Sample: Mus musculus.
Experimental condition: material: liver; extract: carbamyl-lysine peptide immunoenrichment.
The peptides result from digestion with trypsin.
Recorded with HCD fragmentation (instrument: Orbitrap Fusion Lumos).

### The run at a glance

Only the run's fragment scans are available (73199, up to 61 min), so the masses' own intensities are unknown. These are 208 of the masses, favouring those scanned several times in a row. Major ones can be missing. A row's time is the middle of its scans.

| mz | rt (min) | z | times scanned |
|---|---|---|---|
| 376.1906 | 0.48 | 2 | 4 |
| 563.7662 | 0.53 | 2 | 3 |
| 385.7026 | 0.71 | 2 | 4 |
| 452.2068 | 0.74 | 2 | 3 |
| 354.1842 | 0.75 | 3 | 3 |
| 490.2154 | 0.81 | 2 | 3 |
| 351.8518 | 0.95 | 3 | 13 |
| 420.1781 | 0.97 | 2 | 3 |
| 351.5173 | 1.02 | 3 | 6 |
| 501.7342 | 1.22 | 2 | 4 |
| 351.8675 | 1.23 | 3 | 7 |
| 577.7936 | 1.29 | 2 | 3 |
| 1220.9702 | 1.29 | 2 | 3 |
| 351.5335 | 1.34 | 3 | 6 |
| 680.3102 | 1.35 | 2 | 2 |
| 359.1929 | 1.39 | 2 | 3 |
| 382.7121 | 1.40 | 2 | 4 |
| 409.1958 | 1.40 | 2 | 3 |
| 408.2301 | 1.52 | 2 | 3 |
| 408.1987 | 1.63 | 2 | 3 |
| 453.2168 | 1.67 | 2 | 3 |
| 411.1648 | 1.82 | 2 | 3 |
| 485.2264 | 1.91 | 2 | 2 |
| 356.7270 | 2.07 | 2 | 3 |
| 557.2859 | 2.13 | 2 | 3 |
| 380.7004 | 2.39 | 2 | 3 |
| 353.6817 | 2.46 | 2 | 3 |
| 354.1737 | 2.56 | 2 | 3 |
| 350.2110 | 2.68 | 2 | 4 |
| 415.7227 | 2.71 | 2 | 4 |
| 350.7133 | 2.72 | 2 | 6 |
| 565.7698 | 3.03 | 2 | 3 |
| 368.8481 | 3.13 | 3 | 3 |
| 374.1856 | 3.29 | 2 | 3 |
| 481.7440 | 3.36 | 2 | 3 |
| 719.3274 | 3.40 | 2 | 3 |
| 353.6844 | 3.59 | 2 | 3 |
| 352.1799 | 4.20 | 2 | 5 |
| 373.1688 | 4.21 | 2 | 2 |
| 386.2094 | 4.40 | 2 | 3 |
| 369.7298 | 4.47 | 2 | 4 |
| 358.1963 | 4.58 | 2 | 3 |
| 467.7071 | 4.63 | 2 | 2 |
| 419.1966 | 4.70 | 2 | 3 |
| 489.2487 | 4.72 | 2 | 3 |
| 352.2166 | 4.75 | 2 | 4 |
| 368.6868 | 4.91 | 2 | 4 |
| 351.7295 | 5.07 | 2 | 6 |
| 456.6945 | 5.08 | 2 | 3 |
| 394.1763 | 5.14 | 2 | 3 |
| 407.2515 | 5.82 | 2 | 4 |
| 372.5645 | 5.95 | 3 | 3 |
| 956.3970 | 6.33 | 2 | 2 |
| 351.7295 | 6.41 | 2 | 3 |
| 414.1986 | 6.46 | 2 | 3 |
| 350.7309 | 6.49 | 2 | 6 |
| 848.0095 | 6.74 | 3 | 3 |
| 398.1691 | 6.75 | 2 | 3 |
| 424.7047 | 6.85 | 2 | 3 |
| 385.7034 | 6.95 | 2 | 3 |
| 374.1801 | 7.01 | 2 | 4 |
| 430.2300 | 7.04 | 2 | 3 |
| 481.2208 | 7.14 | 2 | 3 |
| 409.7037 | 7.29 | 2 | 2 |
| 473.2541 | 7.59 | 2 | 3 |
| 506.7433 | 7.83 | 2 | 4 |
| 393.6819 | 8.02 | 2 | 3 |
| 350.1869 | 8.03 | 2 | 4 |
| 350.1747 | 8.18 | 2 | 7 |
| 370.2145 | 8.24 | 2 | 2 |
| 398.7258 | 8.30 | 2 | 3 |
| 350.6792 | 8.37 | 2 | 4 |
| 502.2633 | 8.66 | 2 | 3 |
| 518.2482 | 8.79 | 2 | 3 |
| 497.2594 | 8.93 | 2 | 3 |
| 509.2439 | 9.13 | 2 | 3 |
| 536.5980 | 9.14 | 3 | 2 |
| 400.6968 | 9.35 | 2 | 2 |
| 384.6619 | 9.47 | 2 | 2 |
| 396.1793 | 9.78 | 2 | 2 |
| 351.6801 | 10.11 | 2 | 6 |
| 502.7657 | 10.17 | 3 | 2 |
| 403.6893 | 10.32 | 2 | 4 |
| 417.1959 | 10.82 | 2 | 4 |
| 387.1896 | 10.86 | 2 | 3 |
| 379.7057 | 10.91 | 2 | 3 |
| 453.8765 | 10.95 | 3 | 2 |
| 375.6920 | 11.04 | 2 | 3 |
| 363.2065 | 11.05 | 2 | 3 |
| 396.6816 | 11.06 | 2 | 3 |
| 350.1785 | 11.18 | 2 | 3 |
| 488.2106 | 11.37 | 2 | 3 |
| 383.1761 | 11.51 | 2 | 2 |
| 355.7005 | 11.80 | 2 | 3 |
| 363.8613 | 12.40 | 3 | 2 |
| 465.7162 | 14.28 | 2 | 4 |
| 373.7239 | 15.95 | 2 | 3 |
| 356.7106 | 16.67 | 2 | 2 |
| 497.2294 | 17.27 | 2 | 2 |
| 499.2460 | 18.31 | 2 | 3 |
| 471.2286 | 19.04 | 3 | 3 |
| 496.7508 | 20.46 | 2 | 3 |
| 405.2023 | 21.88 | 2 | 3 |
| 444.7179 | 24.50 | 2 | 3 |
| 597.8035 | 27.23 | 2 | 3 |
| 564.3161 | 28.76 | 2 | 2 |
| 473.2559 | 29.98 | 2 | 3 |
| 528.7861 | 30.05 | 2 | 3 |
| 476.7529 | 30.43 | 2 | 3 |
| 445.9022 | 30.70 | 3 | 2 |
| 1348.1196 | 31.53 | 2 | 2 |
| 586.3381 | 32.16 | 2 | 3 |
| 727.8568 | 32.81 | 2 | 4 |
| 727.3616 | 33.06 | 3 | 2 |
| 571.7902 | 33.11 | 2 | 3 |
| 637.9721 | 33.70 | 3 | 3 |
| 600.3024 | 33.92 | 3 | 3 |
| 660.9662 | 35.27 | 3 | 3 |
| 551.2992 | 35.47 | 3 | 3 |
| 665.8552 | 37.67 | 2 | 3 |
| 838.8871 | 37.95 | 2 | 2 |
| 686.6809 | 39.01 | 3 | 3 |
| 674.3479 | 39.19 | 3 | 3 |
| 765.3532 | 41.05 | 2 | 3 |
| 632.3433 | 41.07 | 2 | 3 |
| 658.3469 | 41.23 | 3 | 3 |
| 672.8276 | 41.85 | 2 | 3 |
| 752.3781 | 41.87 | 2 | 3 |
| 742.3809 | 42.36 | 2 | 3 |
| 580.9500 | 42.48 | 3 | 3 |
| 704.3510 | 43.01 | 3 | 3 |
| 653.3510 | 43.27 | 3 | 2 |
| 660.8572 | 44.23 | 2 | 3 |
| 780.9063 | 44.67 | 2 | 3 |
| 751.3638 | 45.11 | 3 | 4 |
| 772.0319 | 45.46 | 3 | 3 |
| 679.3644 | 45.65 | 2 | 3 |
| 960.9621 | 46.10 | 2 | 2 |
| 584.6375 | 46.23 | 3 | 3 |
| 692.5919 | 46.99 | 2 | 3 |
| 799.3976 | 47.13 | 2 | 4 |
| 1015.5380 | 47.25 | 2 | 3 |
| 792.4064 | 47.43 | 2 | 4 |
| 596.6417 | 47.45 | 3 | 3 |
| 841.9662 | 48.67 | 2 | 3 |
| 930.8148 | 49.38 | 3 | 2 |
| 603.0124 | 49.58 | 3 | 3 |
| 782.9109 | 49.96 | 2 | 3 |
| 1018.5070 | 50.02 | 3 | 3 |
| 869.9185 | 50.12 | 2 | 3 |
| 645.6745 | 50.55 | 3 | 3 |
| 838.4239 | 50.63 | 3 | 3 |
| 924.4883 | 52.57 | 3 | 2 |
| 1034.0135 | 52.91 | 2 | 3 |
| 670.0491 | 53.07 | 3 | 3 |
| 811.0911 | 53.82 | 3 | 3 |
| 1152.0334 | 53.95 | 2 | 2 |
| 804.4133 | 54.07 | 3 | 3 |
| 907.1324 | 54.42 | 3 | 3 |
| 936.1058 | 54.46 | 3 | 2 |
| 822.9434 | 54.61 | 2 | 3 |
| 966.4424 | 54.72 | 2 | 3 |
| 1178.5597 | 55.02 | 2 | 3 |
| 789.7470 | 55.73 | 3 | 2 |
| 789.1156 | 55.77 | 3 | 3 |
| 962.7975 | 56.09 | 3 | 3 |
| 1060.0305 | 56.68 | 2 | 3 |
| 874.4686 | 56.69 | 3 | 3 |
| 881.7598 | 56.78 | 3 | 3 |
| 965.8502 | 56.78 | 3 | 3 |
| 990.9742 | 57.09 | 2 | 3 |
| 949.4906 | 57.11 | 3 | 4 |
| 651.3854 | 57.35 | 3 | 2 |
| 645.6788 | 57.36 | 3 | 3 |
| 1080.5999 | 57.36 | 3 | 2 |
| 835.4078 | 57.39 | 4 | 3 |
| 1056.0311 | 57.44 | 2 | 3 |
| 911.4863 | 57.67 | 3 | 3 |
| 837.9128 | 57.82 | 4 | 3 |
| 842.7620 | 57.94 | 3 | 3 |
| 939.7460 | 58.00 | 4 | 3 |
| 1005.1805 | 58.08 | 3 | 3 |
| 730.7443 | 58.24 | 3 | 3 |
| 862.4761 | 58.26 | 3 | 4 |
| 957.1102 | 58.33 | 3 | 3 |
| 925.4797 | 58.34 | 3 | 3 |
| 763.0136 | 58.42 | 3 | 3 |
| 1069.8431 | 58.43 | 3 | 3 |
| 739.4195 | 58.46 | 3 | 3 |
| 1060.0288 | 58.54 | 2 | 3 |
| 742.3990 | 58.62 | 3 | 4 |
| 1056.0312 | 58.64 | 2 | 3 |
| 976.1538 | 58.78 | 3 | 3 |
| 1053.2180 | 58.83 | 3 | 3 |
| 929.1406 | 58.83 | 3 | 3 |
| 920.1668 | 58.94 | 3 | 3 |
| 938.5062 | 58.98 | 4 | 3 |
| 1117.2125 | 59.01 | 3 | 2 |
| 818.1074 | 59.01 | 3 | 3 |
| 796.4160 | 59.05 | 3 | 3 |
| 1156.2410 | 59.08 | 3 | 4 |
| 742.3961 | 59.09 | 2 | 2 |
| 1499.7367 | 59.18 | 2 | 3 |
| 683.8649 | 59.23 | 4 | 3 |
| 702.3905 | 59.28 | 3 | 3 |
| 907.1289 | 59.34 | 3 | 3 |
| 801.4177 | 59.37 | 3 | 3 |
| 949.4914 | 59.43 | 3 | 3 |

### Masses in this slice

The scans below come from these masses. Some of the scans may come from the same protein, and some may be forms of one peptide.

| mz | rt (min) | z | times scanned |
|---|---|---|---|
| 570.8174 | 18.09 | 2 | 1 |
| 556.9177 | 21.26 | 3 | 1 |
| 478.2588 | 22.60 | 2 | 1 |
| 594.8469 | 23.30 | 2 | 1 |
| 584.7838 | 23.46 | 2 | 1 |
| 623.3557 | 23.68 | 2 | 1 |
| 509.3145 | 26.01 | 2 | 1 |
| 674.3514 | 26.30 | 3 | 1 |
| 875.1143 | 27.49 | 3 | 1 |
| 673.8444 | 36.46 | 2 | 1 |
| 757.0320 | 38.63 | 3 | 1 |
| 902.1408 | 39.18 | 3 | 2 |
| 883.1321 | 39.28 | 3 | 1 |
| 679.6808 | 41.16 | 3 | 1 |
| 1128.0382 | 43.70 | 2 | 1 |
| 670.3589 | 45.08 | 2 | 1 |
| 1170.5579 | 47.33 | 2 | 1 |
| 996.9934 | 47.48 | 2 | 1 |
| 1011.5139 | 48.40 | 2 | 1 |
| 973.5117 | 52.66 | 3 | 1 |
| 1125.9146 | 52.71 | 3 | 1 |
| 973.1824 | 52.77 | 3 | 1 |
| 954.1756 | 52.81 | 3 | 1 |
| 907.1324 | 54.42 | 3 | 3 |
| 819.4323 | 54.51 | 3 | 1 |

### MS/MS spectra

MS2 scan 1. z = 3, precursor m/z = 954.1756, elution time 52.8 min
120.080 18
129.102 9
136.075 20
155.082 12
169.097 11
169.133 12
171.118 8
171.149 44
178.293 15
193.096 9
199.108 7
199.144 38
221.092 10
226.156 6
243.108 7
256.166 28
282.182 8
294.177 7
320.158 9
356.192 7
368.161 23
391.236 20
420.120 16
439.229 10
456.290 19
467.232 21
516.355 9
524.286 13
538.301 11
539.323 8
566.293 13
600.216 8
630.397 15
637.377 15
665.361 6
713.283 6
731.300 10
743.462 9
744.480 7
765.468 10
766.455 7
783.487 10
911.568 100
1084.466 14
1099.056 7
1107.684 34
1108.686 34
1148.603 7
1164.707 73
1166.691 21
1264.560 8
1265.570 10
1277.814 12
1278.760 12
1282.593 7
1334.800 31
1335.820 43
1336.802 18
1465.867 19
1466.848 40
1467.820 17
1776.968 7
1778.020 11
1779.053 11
Explained peaks:
516.355: y5
630.397: y6
911.568: y9
456.290: y9^2+
1107.684: y11
1164.707: y12
1277.814: y13
1334.800: y14
1465.867: y15
199.144: b2
256.166: b3
566.293: b5
665.361: b6
1084.466: b10
1282.593: b12
129.102: y1-H2O
1264.560: b12-H2O
171.149: a2
538.301: a5
155.082: int(GP)
169.097: int(PA)
193.096: int(GY-CO)
199.108: int(PT)
221.092: int(GY)
243.108: int(NGA)
282.182: int(PAI)
320.158: int(VGY)
356.192: int(AING)
368.161: int(GYF)
420.120: int(SGC(cam)D)
467.232: int(VGYF)
524.286: int(PAINGA)
120.080: imm. F
136.075: imm. Y
1108.686: y11 isotope
1265.570: b12-H2O isotope
Rank 1: VVGYFVSGC(cam)DPTIMGIGPVPAINGALKK
Reliability: 99%

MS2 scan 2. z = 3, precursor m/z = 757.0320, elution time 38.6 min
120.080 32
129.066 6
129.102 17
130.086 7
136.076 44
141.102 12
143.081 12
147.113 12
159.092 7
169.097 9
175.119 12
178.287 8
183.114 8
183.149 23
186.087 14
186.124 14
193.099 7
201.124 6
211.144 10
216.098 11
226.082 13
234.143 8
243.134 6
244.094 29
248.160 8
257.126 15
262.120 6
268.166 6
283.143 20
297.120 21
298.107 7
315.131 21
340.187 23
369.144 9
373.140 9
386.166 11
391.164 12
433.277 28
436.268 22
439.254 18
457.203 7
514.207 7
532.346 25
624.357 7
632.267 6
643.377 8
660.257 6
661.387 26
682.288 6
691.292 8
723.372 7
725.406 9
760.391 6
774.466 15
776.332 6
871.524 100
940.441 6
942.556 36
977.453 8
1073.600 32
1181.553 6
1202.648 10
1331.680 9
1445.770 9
Explained peaks:
147.113: y1
248.160: y2
433.277: y3
532.346: y4
661.387: y5
774.466: y6
871.524: y7
436.268: y7^2+
942.556: y8
1073.600: y9
1202.648: y10
1331.680: y11
723.372: y12^2+
143.081: b2
257.126: b3
386.166: b4
457.203: b5
129.102: y1-H2O
130.086: y1-NH3
643.377: y5-H2O
369.144: b4-NH3
660.257: b7-NH3
129.066: int(AG)
141.102: int(AP-CO)
169.097: int(AP)
183.149: int(PI-CO)
186.087: int(AN)
211.144: int(PI)
216.098: int(NE-CO)
226.082: int(NE-H2O)
243.134: int(IE)
244.094: int(NE)
262.120: int(FN)
297.120: int(ANE-H2O)
315.131: int(ANE)
340.187: int(PIE)
391.164: int(FNE)
439.254: int(PIEV)
120.080: imm. F
136.076: imm. Y
Rank 1: AANEAGYFNEEMAPIEVK(cam)TK
Reliability: 90%

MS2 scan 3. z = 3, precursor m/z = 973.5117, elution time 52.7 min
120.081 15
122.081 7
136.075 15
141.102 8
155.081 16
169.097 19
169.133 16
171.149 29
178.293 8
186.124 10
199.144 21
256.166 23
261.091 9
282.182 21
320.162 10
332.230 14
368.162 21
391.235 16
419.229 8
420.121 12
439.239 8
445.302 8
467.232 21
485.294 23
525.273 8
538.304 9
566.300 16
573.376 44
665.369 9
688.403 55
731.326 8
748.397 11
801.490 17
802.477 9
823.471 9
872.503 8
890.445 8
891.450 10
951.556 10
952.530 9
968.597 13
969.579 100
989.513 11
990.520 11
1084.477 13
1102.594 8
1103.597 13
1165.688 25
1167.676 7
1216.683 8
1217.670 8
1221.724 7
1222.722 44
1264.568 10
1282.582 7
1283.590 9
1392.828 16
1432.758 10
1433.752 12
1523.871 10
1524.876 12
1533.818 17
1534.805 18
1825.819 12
Relative to scan 1, the neutral mass is about 58.01 Da heavier. The peaks in common include scan 1's b2, b3, b5, b6, b10 and b12. Moved by the same mass, divided by the ion's charge: that scan's y6 to 688.403, y9 to 969.579, y9^2+ to 485.294, y11 to 1165.688, y12 to 1222.722.
Explained peaks:
688.403: y6
801.490: y7
969.579: y9
485.294: y9^2+
1165.688: y11
1222.722: y12
1392.828: y14
1523.871: y15
199.144: b2
256.166: b3
419.229: b4
566.300: b5
665.369: b6
1084.477: b10
1282.582: b12
1264.568: b12-H2O
171.149: a2
391.235: a4
538.304: a5
141.102: int(PA-CO)
155.081: int(GP)
169.097: int(PA)
282.182: int(PAI)
320.162: int(VGY)
368.162: int(GYF)
420.121: int(SGC(cam)D)
467.232: int(VGYF)
120.081: imm. F
136.075: imm. Y
1283.590: b12 isotope
1524.876: y15 isotope
Rank 1: VVGYFVSGC(cam)DPTIMGIGPVPAINGALK(cm)K
Reliability: 65%

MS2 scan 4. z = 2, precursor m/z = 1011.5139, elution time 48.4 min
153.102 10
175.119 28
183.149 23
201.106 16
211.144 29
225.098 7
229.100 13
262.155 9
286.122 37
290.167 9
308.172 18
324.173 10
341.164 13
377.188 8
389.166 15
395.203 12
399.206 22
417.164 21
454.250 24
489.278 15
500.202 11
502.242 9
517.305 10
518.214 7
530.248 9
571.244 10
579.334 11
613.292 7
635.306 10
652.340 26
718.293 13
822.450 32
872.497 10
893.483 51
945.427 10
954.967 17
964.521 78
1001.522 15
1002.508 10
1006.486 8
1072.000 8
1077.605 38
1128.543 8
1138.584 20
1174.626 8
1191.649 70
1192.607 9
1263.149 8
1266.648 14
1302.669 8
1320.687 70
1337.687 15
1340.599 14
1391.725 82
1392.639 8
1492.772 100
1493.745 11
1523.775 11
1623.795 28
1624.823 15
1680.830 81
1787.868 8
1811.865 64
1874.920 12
Explained peaks:
175.119: y1
262.155: y2
489.278: y4
652.340: y5
822.450: y6
893.483: y7
964.521: y8
1077.605: y9
1191.649: y10
1320.687: y11
1391.725: y12
1492.772: y13
1680.830: y15
1811.865: y16
954.967: y17^2+
211.144: b2
399.206: b4
530.248: b5
945.427: b9
635.306: y5-NH3
1174.626: y10-NH3
1302.669: y11-H2O
324.173: b3-H2O
183.149: a2
1002.508: precursor-H2O^2+
201.106: int(PM-CO)
229.100: int(PM)
286.122: int(PMG)
417.164: int(PMGM)
Rank 1: LPMGMTAENLAAK(ac)YNISR
Reliability: 90%

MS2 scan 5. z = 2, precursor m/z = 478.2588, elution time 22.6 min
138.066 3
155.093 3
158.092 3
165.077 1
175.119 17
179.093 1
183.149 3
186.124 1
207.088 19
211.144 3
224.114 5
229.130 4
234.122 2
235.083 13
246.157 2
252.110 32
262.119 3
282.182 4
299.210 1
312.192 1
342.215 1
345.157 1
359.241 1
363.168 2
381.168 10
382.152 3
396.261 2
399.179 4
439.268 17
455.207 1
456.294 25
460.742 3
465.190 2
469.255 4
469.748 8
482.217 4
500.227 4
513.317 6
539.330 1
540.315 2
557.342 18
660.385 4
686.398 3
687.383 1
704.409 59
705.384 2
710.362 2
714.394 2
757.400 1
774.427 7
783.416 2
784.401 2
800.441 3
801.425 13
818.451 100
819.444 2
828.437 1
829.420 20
Explained peaks:
175.119: y1
246.157: y2
359.241: y3
456.294: y4
557.342: y5
704.409: y6
818.451: y7
252.110: b2
399.179: b3
500.227: b4
710.362: b6
158.092: y1-NH3
229.130: y2-NH3
342.215: y3-NH3
439.268: y4-NH3
539.330: y5-H2O
540.315: y5-NH3
686.398: y6-H2O
687.383: y6-NH3
800.441: y7-H2O
801.425: y7-NH3
235.083: b2-NH3
381.168: b3-H2O
382.152: b3-NH3
482.217: b4-H2O
224.114: a2
469.255: precursor-H2O^2+
469.748: precursor-NH3^2+
183.149: int(PL-CO)
211.144: int(PL)
234.122: int(NF-CO)
262.119: int(NF)
282.182: int(PLA)
312.192: int(TPL)
345.157: int(NFT-H2O)
363.168: int(NFT)
Rank 1: HNFTPLAR
Reliability: 99%

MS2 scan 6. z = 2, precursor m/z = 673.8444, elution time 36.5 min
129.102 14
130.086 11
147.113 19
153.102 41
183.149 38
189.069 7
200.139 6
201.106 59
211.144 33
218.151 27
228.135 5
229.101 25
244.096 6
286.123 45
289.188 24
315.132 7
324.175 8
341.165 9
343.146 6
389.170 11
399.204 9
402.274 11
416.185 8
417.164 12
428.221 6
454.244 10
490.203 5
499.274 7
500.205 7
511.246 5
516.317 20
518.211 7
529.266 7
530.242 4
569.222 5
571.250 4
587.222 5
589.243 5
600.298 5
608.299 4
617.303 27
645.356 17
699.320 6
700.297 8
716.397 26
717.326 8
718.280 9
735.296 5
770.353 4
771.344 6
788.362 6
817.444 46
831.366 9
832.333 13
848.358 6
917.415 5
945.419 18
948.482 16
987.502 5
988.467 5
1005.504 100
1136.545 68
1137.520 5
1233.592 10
Compared with scan 4, the neutral mass is about 675.34 Da lighter. The peaks in common include scan 4's b2, b4, b5 and b9. Moved by the same mass: that scan's y6 to 147.113 (y1 here), y7 to 218.151 (y2 here), y8 to 289.188 (y3 here), y9 to 402.274 (y4 here), y10 to 516.317 (y5 here).
Explained peaks:
147.113: y1
218.151: y2
289.188: y3
402.274: y4
516.317: y5
645.356: y6
716.397: y7
817.444: y8
948.482: y9
1005.504: y10
1136.545: y11
1233.592: y12
617.303: y12^2+
211.144: b2
399.204: b4
530.242: b5
831.366: b8
945.419: b9
129.102: y1-H2O
130.086: y1-NH3
200.139: y2-H2O
987.502: y10-H2O
988.467: y10-NH3
608.299: y12-H2O^2+
324.175: b3-H2O
183.149: a2
189.069: int(MG)
201.106: int(PM-CO)
228.135: int(NL)
229.101: int(PM)
286.123: int(PMG)
315.132: int(AEN)
417.164: int(PMGM)
518.211: int(PMGMT)
Rank 1: LPMGMTAENLAAK
Reliability: 99%

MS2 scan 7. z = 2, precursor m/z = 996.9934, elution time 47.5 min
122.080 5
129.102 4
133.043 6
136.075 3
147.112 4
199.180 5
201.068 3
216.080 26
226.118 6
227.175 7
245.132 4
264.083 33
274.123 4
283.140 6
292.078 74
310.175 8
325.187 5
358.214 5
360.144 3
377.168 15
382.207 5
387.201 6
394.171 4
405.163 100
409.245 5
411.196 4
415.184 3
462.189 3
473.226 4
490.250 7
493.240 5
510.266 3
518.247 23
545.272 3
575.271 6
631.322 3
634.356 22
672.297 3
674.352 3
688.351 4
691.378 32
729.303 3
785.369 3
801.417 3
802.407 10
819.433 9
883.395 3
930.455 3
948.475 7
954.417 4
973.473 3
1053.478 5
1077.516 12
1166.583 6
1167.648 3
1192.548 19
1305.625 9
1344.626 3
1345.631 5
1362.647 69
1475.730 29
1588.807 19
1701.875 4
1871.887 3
Explained peaks:
147.112: y1
310.175: y2
409.245: y3
634.356: y5
691.378: y6
819.433: y7
948.475: y8
1077.516: y9
1192.548: y10
1305.625: y11
1362.647: y12
1475.730: y13
1588.807: y14
1701.875: y15
292.078: b2
405.163: b3
518.247: b4
631.322: b5
688.351: b6
129.102: y1-H2O
674.352: y6-NH3
802.407: y7-NH3
930.455: y8-H2O
1344.626: y12-H2O
1345.631: y12-NH3
133.043: a1
264.083: a2
377.168: a3
490.250: a4
199.180: int(IL-CO)
226.118: int(PQ)
227.175: int(IL)
245.132: int(MI)
283.140: int(QGP)
325.187: int(PQV)
358.214: int(MIL)
382.207: int(GPQV)
411.196: int(QGPQ)
415.184: int(GIDE)
136.075: imm. Y
Rank 1: C(cam)MILIGIDEEQGPQVYK
Reliability: 99%

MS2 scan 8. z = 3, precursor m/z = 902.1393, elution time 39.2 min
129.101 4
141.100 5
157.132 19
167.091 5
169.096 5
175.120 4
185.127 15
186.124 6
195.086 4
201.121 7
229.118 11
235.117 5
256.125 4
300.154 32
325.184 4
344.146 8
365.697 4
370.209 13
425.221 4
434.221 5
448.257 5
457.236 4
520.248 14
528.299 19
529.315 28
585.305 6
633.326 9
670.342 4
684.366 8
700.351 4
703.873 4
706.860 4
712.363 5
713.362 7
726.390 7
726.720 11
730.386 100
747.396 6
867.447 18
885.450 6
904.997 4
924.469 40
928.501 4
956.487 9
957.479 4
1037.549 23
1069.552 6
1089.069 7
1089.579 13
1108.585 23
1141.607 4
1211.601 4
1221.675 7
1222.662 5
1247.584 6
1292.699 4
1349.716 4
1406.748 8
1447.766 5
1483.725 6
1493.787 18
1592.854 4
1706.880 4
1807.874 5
Explained peaks:
175.120: y1
520.248: y6
633.326: y7
730.386: y8
365.697: y8^2+
867.447: y9
434.221: y9^2+
924.469: y10
1037.549: y11
1108.585: y12
1221.675: y13
1292.699: y14
1349.716: y15
1406.748: y16
703.873: y16^2+
1493.787: y17
747.396: y17^2+
1592.854: y18
1706.880: y19
1089.069: y23^2+
185.127: b2
300.154: b3
712.363: b7
706.860: b14^2+
1483.725: b15
713.362: y8-NH3
425.221: y9-H2O^2+
1141.607: b24-NH3^2+
157.132: a2
167.091: int(GH-CO)
195.086: int(GH)
229.118: int(LD)
235.117: int(HP)
344.146: int(DLD)
370.209: int(PSK(cam))
684.366: int(PSK(cam)TNV)
1089.579: y23^2+ isotope
Rank 1: ALDLDPSK(cam)TNVSGGAIALGHPLGGSGSR
Reliability: 70%

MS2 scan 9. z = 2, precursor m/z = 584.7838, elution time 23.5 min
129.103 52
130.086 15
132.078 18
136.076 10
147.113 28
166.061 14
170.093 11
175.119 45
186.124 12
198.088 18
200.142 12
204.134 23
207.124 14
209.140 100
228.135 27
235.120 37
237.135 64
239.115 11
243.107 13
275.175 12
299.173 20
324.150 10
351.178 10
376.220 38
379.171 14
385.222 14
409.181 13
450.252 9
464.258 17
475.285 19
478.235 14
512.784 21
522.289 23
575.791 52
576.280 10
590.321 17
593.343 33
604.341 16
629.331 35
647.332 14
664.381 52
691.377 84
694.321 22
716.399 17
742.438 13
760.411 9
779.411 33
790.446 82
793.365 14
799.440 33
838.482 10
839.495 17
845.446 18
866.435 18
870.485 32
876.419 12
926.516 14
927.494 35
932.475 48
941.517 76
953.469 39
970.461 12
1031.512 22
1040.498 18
Explained peaks:
175.119: y1
593.343: y5
664.381: y6
779.411: y7
866.435: y8
953.469: y9
1040.498: y10
198.088: b2-H2O
576.280: precursor-NH3^2+
136.076: imm. Y
Rank 1: QSSSDAAYLAR
Reliability: 99%

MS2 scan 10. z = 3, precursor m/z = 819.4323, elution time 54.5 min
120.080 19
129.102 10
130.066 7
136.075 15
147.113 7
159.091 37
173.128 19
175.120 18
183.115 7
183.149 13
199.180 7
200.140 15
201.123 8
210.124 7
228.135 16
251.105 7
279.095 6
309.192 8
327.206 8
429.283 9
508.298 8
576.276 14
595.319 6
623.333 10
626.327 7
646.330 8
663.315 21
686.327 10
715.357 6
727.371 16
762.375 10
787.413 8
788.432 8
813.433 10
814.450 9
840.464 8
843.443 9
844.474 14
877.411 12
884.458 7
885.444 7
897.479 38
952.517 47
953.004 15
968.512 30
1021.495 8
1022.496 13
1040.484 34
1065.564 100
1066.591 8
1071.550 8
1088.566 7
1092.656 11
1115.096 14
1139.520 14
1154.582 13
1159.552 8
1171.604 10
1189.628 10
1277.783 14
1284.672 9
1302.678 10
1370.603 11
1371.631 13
Explained peaks:
147.113: y1
626.327: y5
727.371: y6
840.464: y7
897.479: y8
968.512: y9
1154.582: y10
1088.566: b9
1189.628: b10
595.319: b10^2+
1302.678: b11
129.102: y1-H2O
1071.550: b9-NH3
1171.604: b10-H2O
1284.672: b11-H2O
813.433: precursor-H2O^3+
120.080: imm. F
159.091: imm. W
Rank 1: FGLDLK(cam)LEDTLWAGLTDQHVK
Reliability: 35%

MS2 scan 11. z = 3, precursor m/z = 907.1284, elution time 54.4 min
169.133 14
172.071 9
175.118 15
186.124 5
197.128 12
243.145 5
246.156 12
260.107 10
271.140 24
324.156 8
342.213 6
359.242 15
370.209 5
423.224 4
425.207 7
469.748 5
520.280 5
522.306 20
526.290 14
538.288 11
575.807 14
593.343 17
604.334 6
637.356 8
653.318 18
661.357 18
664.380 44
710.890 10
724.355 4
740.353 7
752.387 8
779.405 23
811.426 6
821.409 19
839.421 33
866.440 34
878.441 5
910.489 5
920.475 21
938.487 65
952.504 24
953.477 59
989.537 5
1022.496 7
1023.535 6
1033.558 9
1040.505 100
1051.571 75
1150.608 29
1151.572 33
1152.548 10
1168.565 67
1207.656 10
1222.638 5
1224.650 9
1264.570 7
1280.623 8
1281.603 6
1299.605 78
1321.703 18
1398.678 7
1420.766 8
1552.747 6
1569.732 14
Compared with scan 9, this peptide measures about 1550.81 Da heavier. The peaks in common include that scan's y1, y5, y6, y7, y8, y9 and y10.
Explained peaks:
175.118: y1
246.156: y2
359.242: y3
522.306: y4
593.343: y5
664.380: y6
779.405: y7
866.440: y8
953.477: y9
1040.505: y10
1168.565: y11
1299.605: y12
1398.678: y13
1569.732: y15
197.128: b2
423.224: b4
637.356: b6
752.387: b7
839.421: b8
938.487: b9
1051.571: b10
1207.656: b12
1321.703: b13
1420.766: b14
342.213: y3-NH3
425.207: y8-NH3^2+
1022.496: y10-H2O
1281.603: y12-H2O
821.409: b8-H2O
920.475: b9-H2O
1033.558: b10-H2O
169.133: a2
811.426: a8
910.489: a9
172.071: int(GN)
260.107: int(MQ)
271.140: int(VGN)
324.156: int(PPE)
370.209: int(VGNV)
538.288: int(PPETI)
653.318: int(PPETID)
Rank 1: VPPETIDSVIVGNVMQSSSDAAYLAR
Reliability: 95%

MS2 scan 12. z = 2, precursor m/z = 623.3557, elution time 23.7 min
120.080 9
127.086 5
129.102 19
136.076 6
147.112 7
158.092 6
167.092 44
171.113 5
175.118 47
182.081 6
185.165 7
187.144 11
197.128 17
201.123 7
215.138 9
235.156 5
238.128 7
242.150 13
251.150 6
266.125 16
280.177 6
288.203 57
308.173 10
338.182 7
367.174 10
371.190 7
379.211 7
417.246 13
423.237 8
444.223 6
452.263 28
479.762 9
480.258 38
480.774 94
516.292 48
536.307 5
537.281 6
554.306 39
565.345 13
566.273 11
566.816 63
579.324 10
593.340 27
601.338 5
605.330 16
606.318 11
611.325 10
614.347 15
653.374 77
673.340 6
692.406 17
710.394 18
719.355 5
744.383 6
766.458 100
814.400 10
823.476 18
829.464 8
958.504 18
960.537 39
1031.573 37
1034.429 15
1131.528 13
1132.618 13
Explained peaks:
175.118: y1
288.203: y2
417.246: y3
554.306: y4
653.374: y5
766.458: y6
960.537: y7
480.774: y7^2+
1031.573: y8
516.292: y8^2+
1132.618: y9
566.816: y9^2+
215.138: b2
480.258: b4
593.340: b5
692.406: b6
829.464: b7
958.504: b8
479.762: b8^2+
536.307: b9^2+
158.092: y1-NH3
537.281: y4-NH3
197.128: b2-H2O
187.144: a2
452.263: a4
565.345: a5
614.347: precursor-H2O^2+
238.128: int(AH(cam)-CO)
266.125: int(AH(cam))
280.177: int(H(cam)L-CO)
308.173: int(H(cam)L)
367.174: int(TAH(cam))
379.211: int(AH(cam)L)
Rank 1: ITAH(cam)LVHELR
Reliability: 75%

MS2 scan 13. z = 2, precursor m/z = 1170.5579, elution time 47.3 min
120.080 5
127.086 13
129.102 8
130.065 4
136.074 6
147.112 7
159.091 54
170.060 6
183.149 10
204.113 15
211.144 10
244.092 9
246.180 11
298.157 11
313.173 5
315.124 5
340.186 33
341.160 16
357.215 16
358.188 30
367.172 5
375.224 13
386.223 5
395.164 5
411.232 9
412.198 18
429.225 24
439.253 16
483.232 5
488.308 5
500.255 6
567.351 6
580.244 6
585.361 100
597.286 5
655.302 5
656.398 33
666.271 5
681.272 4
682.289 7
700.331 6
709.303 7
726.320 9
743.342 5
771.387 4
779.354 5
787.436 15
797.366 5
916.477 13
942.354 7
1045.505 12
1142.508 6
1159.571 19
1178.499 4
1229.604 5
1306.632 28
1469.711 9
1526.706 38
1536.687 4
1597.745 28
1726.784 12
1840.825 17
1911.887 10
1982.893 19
Explained peaks:
147.112: y1
246.180: y2
375.224: y3
488.308: y4
585.361: y5
656.398: y6
787.436: y7
916.477: y8
1045.505: y9
1159.571: y10
1306.632: y11
1469.711: y12
1526.706: y13
1597.745: y14
1726.784: y15
1840.825: y16
1911.887: y17
1982.893: y18
358.188: b2
429.225: b3
500.255: b4
743.342: b6
129.102: y1-H2O
357.215: y3-H2O
567.351: y5-H2O
341.160: b2-NH3
412.198: b3-NH3
483.232: b4-NH3
597.286: b5-NH3
726.320: b6-NH3
797.366: b7-NH3
183.149: int(PI-CO)
211.144: int(PI)
244.092: int(NE)
340.186: int(PIE)
439.253: int(PIEV)
120.080: imm. F
136.074: imm. Y
159.091: imm. W
Rank 1: WK(carb)AANEAGYFNEEMAPIEVK
Reliability: 90%

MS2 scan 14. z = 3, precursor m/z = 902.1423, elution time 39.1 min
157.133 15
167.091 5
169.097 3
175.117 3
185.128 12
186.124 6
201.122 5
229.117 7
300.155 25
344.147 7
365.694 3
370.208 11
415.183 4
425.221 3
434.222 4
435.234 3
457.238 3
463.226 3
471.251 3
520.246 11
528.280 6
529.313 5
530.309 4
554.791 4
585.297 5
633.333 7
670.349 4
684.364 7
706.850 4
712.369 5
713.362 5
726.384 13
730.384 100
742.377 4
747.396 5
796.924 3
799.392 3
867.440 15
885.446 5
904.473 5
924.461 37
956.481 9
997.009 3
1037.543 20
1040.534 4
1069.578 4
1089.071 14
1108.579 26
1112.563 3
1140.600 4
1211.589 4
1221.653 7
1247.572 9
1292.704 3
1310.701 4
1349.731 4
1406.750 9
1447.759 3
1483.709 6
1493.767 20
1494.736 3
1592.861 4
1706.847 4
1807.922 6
Explained peaks:
175.117: y1
463.226: y5
520.246: y6
633.333: y7
730.384: y8
365.694: y8^2+
867.440: y9
434.222: y9^2+
924.461: y10
1037.543: y11
1108.579: y12
554.791: y12^2+
1221.653: y13
1292.704: y14
1349.731: y15
1406.750: y16
1493.767: y17
747.396: y17^2+
1592.861: y18
796.924: y18^2+
1807.922: y20
904.473: y20^2+
1040.534: y22^2+
1089.071: y23^2+
185.128: b2
300.155: b3
1112.563: b10
706.850: b14^2+
1483.709: b15
742.377: b15^2+
712.369: y8-H2O
713.362: y8-NH3
425.221: y9-H2O^2+
157.133: a2
201.122: int(LD-CO)
229.117: int(LD)
344.147: int(DLD)
370.208: int(PSK(cam))
585.297: int(PSK(cam)TN)
684.364: int(PSK(cam)TNV)
Rank 1: ALDLDPSK(cam)TNVSGGAIALGHPLGGSGSR
Reliability: 70%

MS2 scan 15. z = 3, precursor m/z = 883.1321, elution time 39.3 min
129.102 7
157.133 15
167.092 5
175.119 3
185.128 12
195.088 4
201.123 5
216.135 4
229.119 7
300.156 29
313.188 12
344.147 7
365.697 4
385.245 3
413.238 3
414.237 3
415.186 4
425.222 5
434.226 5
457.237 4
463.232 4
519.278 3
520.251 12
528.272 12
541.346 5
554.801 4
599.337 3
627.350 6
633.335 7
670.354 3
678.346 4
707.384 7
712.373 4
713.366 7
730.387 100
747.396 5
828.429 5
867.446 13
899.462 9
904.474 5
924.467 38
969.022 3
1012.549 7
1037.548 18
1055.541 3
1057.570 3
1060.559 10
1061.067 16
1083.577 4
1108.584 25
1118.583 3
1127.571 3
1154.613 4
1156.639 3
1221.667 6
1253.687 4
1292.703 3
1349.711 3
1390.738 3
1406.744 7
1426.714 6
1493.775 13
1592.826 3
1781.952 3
Explained peaks:
175.119: y1
463.232: y5
520.251: y6
633.335: y7
730.387: y8
365.697: y8^2+
867.446: y9
434.226: y9^2+
924.467: y10
1037.548: y11
519.278: y11^2+
1108.584: y12
554.801: y12^2+
1221.667: y13
1292.703: y14
1349.711: y15
1406.744: y16
1493.775: y17
747.396: y17^2+
1592.826: y18
904.474: y20^2+
1060.559: y23^2+
185.128: b2
300.156: b3
413.238: b4
528.272: b5
1055.541: b10
1154.613: b11
678.346: b14^2+
1426.714: b15
712.373: y8-H2O
713.366: y8-NH3
425.222: y9-H2O^2+
157.133: a2
385.245: a4
167.092: int(GH-CO)
195.088: int(GH)
201.123: int(LD-CO)
216.135: int(SK)
229.119: int(LD)
313.188: int(PSK)
344.147: int(DLD)
414.237: int(PSKT)
627.350: int(PSKTNV)
1061.067: y23^2+ isotope
Rank 1: ALDLDPSKTNVSGGAIALGHPLGGSGSR
Reliability: 99%

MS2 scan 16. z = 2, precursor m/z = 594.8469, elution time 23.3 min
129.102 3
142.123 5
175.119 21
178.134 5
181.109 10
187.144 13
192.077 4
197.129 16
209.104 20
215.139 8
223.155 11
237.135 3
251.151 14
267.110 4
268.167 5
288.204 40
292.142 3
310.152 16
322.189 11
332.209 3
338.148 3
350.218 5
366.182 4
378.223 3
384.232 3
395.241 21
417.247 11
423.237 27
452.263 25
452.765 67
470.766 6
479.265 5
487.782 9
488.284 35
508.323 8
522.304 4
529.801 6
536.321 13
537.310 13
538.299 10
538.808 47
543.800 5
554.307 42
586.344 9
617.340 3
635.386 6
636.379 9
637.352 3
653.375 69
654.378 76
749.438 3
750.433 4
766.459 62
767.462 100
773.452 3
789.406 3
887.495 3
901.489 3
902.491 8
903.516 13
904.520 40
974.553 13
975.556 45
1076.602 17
Explained peaks:
175.119: y1
288.204: y2
417.247: y3
554.307: y4
653.375: y5
766.459: y6
903.516: y7
452.263: y7^2+
974.553: y8
487.782: y8^2+
538.299: y9^2+
215.139: b2
423.237: b4
536.321: b5
635.386: b6
901.489: b8
749.438: y6-NH3
479.265: y8-NH3^2+
197.129: b2-H2O
268.167: b3-H2O
187.144: a2
395.241: a4
508.323: a5
292.142: int(TAH-H2O)
310.152: int(TAH)
322.189: int(AHL)
350.218: int(HLV)
Rank 1: ITAHLVHELR
Reliability: 99%

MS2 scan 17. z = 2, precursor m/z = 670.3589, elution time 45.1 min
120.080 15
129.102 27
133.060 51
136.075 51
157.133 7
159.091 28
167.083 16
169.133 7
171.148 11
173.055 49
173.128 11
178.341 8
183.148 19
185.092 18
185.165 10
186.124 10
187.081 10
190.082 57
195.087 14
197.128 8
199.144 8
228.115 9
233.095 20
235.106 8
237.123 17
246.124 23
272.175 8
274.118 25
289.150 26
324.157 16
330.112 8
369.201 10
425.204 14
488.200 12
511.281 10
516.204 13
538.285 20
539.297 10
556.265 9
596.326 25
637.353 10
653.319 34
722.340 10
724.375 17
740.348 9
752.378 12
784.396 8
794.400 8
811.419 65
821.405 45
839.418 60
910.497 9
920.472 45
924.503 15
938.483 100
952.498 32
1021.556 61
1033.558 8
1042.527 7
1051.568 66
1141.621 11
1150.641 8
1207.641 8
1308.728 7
Relative to scan 11, this peptide measures about 1379.66 Da lighter. Recurring here: that scan's b2, b6, b7, b8, b9, b10 and b12.
Explained peaks:
133.060: y1
190.082: y2
289.150: y3
197.128: b2
637.353: b6
752.378: b7
839.418: b8
938.483: b9
1051.568: b10
1150.641: b11
1207.641: b12
173.055: y2-NH3
821.405: b8-H2O
920.472: b9-H2O
1033.558: b10-H2O
169.133: a2
811.419: a8
324.157: int(PPE)
425.204: int(PPET)
538.285: int(PPETI)
Rank 1: VPPETIDSVIVGN
Reliability: 99%

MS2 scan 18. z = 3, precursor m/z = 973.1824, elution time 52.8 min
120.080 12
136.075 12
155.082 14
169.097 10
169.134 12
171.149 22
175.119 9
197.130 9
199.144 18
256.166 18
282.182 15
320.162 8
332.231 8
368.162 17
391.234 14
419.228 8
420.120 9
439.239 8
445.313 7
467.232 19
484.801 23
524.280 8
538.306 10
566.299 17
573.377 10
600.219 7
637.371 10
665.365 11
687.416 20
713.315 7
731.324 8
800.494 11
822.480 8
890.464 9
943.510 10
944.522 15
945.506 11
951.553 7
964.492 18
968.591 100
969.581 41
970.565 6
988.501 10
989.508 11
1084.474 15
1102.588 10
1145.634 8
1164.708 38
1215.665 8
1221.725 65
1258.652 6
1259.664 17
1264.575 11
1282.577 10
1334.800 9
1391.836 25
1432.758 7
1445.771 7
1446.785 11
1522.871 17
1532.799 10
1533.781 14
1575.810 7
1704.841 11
Compared with scan 1, this peptide measures about 57.02 Da heavier. Recurring here: scan 1's b2, b3, b5, b6, b10 and b12. Moved by the same mass, divided by the ion's charge: scan 1's y5 to 573.377, y6 to 687.416, y9 to 968.591, y9^2+ to 484.801, y11 to 1164.708.
Explained peaks:
332.231: y2
445.313: y3
573.377: y5
687.416: y6
800.494: y7
968.591: y9
484.801: y9^2+
1164.708: y11
1221.725: y12
1334.800: y13
1391.836: y14
1522.871: y15
199.144: b2
256.166: b3
419.228: b4
566.299: b5
665.365: b6
1084.474: b10
1282.577: b12
951.553: y9-NH3
1264.575: b12-H2O
171.149: a2
391.234: a4
538.306: a5
637.371: a6
155.082: int(GP)
169.097: int(PA)
169.134: int(PV-CO)
197.130: int(PV)
282.182: int(PAI)
320.162: int(VGY)
368.162: int(GYF)
420.120: int(SGC(cam)D)
467.232: int(VGYF)
524.280: int(PAINGA)
120.080: imm. F
136.075: imm. Y
Rank 1: VVGYFVSGC(cam)DPTIMGIGPVPAINGALK(cam)K
Reliability: 70%

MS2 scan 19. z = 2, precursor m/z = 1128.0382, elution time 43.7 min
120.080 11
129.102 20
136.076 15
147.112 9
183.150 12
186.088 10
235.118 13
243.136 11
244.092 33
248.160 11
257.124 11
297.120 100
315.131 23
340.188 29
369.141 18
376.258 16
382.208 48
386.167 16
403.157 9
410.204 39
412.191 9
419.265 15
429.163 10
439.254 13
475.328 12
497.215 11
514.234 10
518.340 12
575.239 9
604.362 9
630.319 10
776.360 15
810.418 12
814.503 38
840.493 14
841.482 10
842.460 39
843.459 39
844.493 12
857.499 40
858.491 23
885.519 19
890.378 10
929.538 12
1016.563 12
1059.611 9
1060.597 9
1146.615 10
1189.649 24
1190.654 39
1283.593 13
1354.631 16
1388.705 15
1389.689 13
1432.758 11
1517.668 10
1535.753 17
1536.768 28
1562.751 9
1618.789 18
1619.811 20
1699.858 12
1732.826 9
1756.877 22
Explained peaks: -
Rank 1: not identified

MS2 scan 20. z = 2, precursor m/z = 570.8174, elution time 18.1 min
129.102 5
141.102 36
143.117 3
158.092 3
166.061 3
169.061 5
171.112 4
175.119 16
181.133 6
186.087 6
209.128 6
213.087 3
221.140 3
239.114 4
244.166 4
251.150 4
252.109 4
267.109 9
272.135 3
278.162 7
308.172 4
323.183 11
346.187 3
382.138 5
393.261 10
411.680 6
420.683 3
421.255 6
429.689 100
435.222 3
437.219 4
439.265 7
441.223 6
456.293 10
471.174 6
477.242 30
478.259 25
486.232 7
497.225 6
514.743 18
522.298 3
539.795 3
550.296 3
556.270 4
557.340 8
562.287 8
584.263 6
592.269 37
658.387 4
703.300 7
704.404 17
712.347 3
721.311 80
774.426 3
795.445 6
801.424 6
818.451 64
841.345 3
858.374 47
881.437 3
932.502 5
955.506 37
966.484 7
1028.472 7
Against scan 5, the neutral mass is about 185.12 Da heavier. Recurring here: scan 5's y1, y4, y5, y6 and y7. Moved by the same mass: that scan's b2 to 437.219 (b3 here).
Explained peaks:
175.119: y1
456.293: y4
557.340: y5
704.404: y6
818.451: y7
955.506: y8
478.259: y8^2+
323.183: b2
437.219: b3
158.092: y1-NH3
439.265: y4-NH3
801.424: y7-NH3
Rank 1: K(cam)HNFTPLAR
Reliability: 90%

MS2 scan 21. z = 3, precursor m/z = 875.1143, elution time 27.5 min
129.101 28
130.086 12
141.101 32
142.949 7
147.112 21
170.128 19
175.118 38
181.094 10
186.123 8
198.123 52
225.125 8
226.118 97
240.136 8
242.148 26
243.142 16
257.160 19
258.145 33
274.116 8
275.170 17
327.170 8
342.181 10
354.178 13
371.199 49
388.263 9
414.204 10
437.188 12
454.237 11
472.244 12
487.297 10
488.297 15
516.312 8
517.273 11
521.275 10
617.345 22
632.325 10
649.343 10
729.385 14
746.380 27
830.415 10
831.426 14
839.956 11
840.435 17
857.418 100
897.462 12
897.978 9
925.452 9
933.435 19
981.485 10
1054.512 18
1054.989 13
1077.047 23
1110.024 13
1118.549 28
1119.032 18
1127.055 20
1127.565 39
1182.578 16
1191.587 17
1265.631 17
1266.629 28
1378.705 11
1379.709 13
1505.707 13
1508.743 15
Explained peaks:
147.112: y1
275.170: y2
388.263: y3
516.312: y4
839.956: y14^2+
897.462: y15^2+
1127.055: y19^2+
243.142: b2
371.199: b3
472.244: b4
830.415: b7
933.435: b16^2+
1054.512: b18^2+
1118.549: b19^2+
129.101: y1-H2O
130.086: y1-NH3
257.160: y2-H2O
258.145: y2-NH3
831.426: y14-NH3^2+
1182.578: y20-NH3^2+
226.118: b2-NH3
354.178: b3-NH3
454.237: b4-H2O
981.485: b17-NH3^2+
1110.024: b19-NH3^2+
1127.565: y19^2+ isotope
Rank 1: GK(cam)QTMQVDEHARPQTTLEQLQK
Reliability: 30%
Other candidates: (cam)-GKQTMQVDEHARPQTTLEQLQK (10%)

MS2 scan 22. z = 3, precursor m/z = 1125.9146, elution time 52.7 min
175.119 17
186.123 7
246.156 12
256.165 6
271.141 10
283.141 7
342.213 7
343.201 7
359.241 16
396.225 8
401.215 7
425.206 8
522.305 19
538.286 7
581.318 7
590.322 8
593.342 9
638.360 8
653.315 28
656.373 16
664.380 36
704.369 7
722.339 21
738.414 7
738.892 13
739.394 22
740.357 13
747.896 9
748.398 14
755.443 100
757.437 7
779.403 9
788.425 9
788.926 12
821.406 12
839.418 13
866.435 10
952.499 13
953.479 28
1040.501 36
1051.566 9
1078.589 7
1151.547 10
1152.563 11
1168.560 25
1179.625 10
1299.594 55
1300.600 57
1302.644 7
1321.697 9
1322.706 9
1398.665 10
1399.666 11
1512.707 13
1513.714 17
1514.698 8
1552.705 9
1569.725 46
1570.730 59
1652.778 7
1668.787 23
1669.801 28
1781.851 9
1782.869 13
Explained peaks:
175.119: y1
246.156: y2
359.241: y3
522.305: y4
593.342: y5
664.380: y6
779.403: y7
866.435: y8
953.479: y9
1040.501: y10
1168.560: y11
1299.594: y12
1398.665: y13
1512.707: y14
1569.725: y15
1668.787: y16
1781.851: y17
256.165: b3
343.201: b4
748.398: b15^2+
342.213: y3-NH3
425.206: y8-NH3^2+
1151.547: y11-NH3
1552.705: y15-NH3
396.225: b5-H2O
738.414: b8-H2O
739.394: b8-NH3
638.360: b13-H2O^2+
788.926: b16-H2O^2+
271.141: int(VGN)
538.286: int(PPETI)
653.315: int(PPETID)
1300.600: y12 isotope
1399.666: y13 isotope
1513.714: y14 isotope
1570.730: y15 isotope
1669.801: y16 isotope
1782.869: y17 isotope
Rank 1: AALSAGK(cm)VPPETIDSVIVGNVMQSSSDAAYLAR
Reliability: 40%

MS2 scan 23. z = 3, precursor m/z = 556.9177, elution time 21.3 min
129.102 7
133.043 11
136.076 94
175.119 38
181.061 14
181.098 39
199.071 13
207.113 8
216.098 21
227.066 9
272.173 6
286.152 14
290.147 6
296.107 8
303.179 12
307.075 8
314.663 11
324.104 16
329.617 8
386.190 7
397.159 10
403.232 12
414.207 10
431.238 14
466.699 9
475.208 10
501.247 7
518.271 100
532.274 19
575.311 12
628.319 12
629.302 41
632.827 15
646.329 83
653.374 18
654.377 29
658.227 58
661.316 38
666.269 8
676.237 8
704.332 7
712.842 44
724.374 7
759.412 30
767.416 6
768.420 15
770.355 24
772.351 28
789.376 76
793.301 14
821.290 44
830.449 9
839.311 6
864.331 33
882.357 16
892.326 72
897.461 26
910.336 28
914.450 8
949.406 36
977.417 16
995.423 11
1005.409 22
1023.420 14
Explained peaks:
175.119: y1
303.179: y2
431.238: y3
518.271: y4
646.329: y5
759.412: y6
830.449: y7
575.311: y9^2+
632.827: y10^2+
712.842: y11^2+
770.355: y12^2+
676.237: b5
839.311: b6
910.336: b7
1023.420: b8
286.152: y2-NH3
414.207: y3-NH3
501.247: y4-NH3
628.319: y5-H2O
629.302: y5-NH3
314.663: y5-H2O^2+
704.332: y11-NH3^2+
227.066: b2-H2O
658.227: b5-H2O
329.617: b5-H2O^2+
821.290: b6-H2O
892.326: b7-H2O
1005.409: b8-H2O
995.423: a8
216.098: int(QS)
133.043: imm. C(cam)
136.076: imm. Y
Rank 1: EDC(cam)DRYALQSQQR
Reliability: 99%
Likely interfering peptide: YC(cam)QEELDR/2 at m/z 556.74, with y2 290.147, b2 324.104, y3 403.232, y4 532.274, y5 661.316, y6 789.376, y7 949.406

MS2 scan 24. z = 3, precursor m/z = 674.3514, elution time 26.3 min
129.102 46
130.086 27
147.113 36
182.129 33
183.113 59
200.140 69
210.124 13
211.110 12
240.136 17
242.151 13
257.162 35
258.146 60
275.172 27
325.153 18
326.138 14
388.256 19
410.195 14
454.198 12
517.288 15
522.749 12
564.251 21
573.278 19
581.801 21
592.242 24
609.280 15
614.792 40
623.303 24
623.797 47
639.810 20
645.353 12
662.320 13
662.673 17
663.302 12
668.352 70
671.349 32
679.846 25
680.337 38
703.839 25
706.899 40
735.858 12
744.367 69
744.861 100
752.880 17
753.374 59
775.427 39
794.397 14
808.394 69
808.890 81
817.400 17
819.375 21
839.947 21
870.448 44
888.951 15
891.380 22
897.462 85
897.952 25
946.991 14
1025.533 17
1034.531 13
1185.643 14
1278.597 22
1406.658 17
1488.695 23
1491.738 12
Explained peaks:
147.113: y1
275.172: y2
388.256: y3
645.353: y5
1185.643: y10
706.899: y12^2+
775.427: y13^2+
839.947: y14^2+
897.462: y15^2+
946.991: y16^2+
753.374: b13^2+
817.400: b14^2+
129.102: y1-H2O
130.086: y1-NH3
257.162: y2-H2O
258.146: y2-NH3
888.951: y15-NH3^2+
210.124: b2-H2O
211.110: b2-NH3
325.153: b3-H2O
326.138: b3-NH3
454.198: b4-H2O
592.242: b5-NH3
819.375: b7-NH3
410.195: b7-NH3^2+
522.749: b9-NH3^2+
573.278: b10-NH3^2+
623.303: b11-H2O^2+
623.797: b11-NH3^2+
679.846: b12-H2O^2+
680.337: b12-NH3^2+
1488.695: b13-NH3
744.367: b13-H2O^2+
744.861: b13-NH3^2+
808.394: b14-H2O^2+
808.890: b14-NH3^2+
200.140: a2
668.352: precursor-H2O^3+
242.151: int(QL)
Rank 1: QVDEHARPQTTLEQLQK
Reliability: 99%

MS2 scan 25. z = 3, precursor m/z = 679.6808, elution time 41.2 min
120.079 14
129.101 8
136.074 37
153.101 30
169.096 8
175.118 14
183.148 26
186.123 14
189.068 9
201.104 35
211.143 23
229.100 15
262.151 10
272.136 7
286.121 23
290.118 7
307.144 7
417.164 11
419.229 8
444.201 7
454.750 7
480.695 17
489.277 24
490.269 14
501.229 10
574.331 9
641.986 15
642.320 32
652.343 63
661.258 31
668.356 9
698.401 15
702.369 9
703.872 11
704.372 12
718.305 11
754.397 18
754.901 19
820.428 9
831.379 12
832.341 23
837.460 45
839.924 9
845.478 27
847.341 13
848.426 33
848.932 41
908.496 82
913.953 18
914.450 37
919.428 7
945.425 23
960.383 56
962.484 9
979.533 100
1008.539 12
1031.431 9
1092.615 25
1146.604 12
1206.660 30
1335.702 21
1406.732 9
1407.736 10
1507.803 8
Against scan 4, the neutral mass is about 15.01 Da heavier. Recurring here: that scan's b2, b9, y1, y2, y4 and y5. Moved by the same mass: scan 4's y6 to 837.460, y7 to 908.496, y8 to 979.533, y9 to 1092.615, y10 to 1206.660.
Explained peaks:
175.118: y1
262.151: y2
489.277: y4
652.343: y5
837.460: y6
419.229: y6^2+
908.496: y7
454.750: y7^2+
979.533: y8
490.269: y8^2+
1092.615: y9
1206.660: y10
1335.702: y11
668.356: y11^2+
1406.732: y12
703.872: y12^2+
1507.803: y13
754.397: y13^2+
848.426: y15^2+
913.953: y16^2+
962.484: y17^2+
641.986: y17^3+
211.143: b2
831.379: b8
945.425: b9
820.428: y6-NH3
839.924: y15-NH3^2+
183.148: a2
189.068: int(MG)
201.104: int(PM-CO)
229.100: int(PM)
286.121: int(PMG)
290.118: int(GMT)
417.164: int(PMGM)
136.074: imm. Y
642.320: y17^3+ isotope
704.372: y12^2+ isotope
754.901: y13^2+ isotope
848.932: y15^2+ isotope
914.450: y16^2+ isotope
1407.736: y12 isotope
Rank 1: LPMGMTAENLAAK(cam)YNISR
Reliability: 90%

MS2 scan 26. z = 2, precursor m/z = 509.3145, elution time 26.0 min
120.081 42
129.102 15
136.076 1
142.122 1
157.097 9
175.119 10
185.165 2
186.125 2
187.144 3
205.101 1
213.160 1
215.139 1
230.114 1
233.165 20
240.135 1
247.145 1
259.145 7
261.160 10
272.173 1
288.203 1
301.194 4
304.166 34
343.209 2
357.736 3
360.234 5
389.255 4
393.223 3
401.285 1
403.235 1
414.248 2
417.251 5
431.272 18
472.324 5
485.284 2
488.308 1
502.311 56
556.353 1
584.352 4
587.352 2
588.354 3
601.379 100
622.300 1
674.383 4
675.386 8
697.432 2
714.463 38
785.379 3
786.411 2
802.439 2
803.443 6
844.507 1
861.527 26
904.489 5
Explained peaks:
175.119: y1
360.234: y2
431.272: y3
502.311: y4
601.379: y5
301.194: y5^2+
714.463: y6
357.736: y6^2+
861.527: y7
157.097: b2
304.166: b3
417.251: b4
587.352: b6
343.209: y2-NH3
414.248: y3-NH3
485.284: y4-NH3
584.352: y5-NH3
697.432: y6-NH3
844.507: y7-NH3
129.102: a2
389.255: a4
185.165: int(IV-CO)
213.160: int(IV)
233.165: int(FI-CO)
247.145: int(VF)
261.160: int(FI)
120.081: imm. F
Rank 1: GVFIVAAK(cam)R
Reliability: 90%

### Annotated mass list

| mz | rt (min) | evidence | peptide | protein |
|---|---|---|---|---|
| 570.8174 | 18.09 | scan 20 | K(cam)HNFTPLAR | Acaa2 |
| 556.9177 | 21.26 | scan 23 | EDC(cam)DRYALQSQQR | Acaa2 |
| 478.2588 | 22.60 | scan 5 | HNFTPLAR | Acaa2 |
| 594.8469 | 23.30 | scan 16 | ITAHLVHELR | Acaa2 |
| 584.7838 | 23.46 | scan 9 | QSSSDAAYLAR | Acaa2 |
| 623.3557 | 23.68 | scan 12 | ITAH(cam)LVHELR (uncertain) | Acaa2, if the peptide is right |
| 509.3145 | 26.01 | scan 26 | GVFIVAAK(cam)R | Acaa2 |
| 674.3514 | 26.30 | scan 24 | QVDEHARPQTTLEQLQK | Acaa2 |
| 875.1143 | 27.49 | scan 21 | GK(cam)QTMQVDEHARPQTTLEQLQK (only a guess) | Acaa2, if the peptide is right |
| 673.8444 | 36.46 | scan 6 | LPMGMTAENLAAK | Acaa2 |
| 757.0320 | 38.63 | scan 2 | AANEAGYFNEEMAPIEVK(cam)TK | Acaa2 |
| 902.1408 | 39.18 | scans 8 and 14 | ALDLDPSK(cam)TNVSGGAIALGHPLGGSGSR (uncertain) | Acaa2, if the peptide is right |
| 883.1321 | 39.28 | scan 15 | ALDLDPSKTNVSGGAIALGHPLGGSGSR | Acaa2 |
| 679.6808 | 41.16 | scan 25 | LPMGMTAENLAAK(cam)YNISR | Acaa2 |
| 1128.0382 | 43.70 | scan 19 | unlabelled | - |
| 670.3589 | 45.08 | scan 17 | VPPETIDSVIVGN | Acaa2 |
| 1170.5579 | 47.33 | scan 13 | WK(carb)AANEAGYFNEEMAPIEVK | Acaa2 |
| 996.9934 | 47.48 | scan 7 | C(cam)MILIGIDEEQGPQVYK | Psma6 |
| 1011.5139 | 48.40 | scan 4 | LPMGMTAENLAAK(ac)YNISR | Acaa2 |
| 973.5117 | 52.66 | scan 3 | VVGYFVSGC(cam)DPTIMGIGPVPAINGALK(cm)K (uncertain) | Acaa2, if the peptide is right |
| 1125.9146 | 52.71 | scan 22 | AALSAGK(cm)VPPETIDSVIVGNVMQSSSDAAYLAR (only a guess) | Acaa2, if the peptide is right |
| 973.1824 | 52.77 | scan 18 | VVGYFVSGC(cam)DPTIMGIGPVPAINGALK(cam)K (uncertain) | Acaa2, if the peptide is right |
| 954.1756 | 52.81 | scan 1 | VVGYFVSGC(cam)DPTIMGIGPVPAINGALKK | Acaa2 |
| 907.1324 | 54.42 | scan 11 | VPPETIDSVIVGNVMQSSSDAAYLAR | Acaa2 |
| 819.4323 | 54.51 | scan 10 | FGLDLK(cam)LEDTLWAGLTDQHVK (only a guess) | Acaa2, if the peptide is right |

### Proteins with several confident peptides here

- Scans 1, 2, 4, 5, 6, 9, 11, 13, 15, 16, 17, 20, 23, 24, 25 and 26: 15 peptides of 3-ketoacyl-CoA thiolase, mitochondrial (Acaa2, Q8BWT1). These scans cover residues 6-14, 46-71, 159-211, 218-234, 270-306 and 333-370 of its 397 residues. Scans 3, 8, 10, 12, 14, 18, 21 and 22 may belong here too.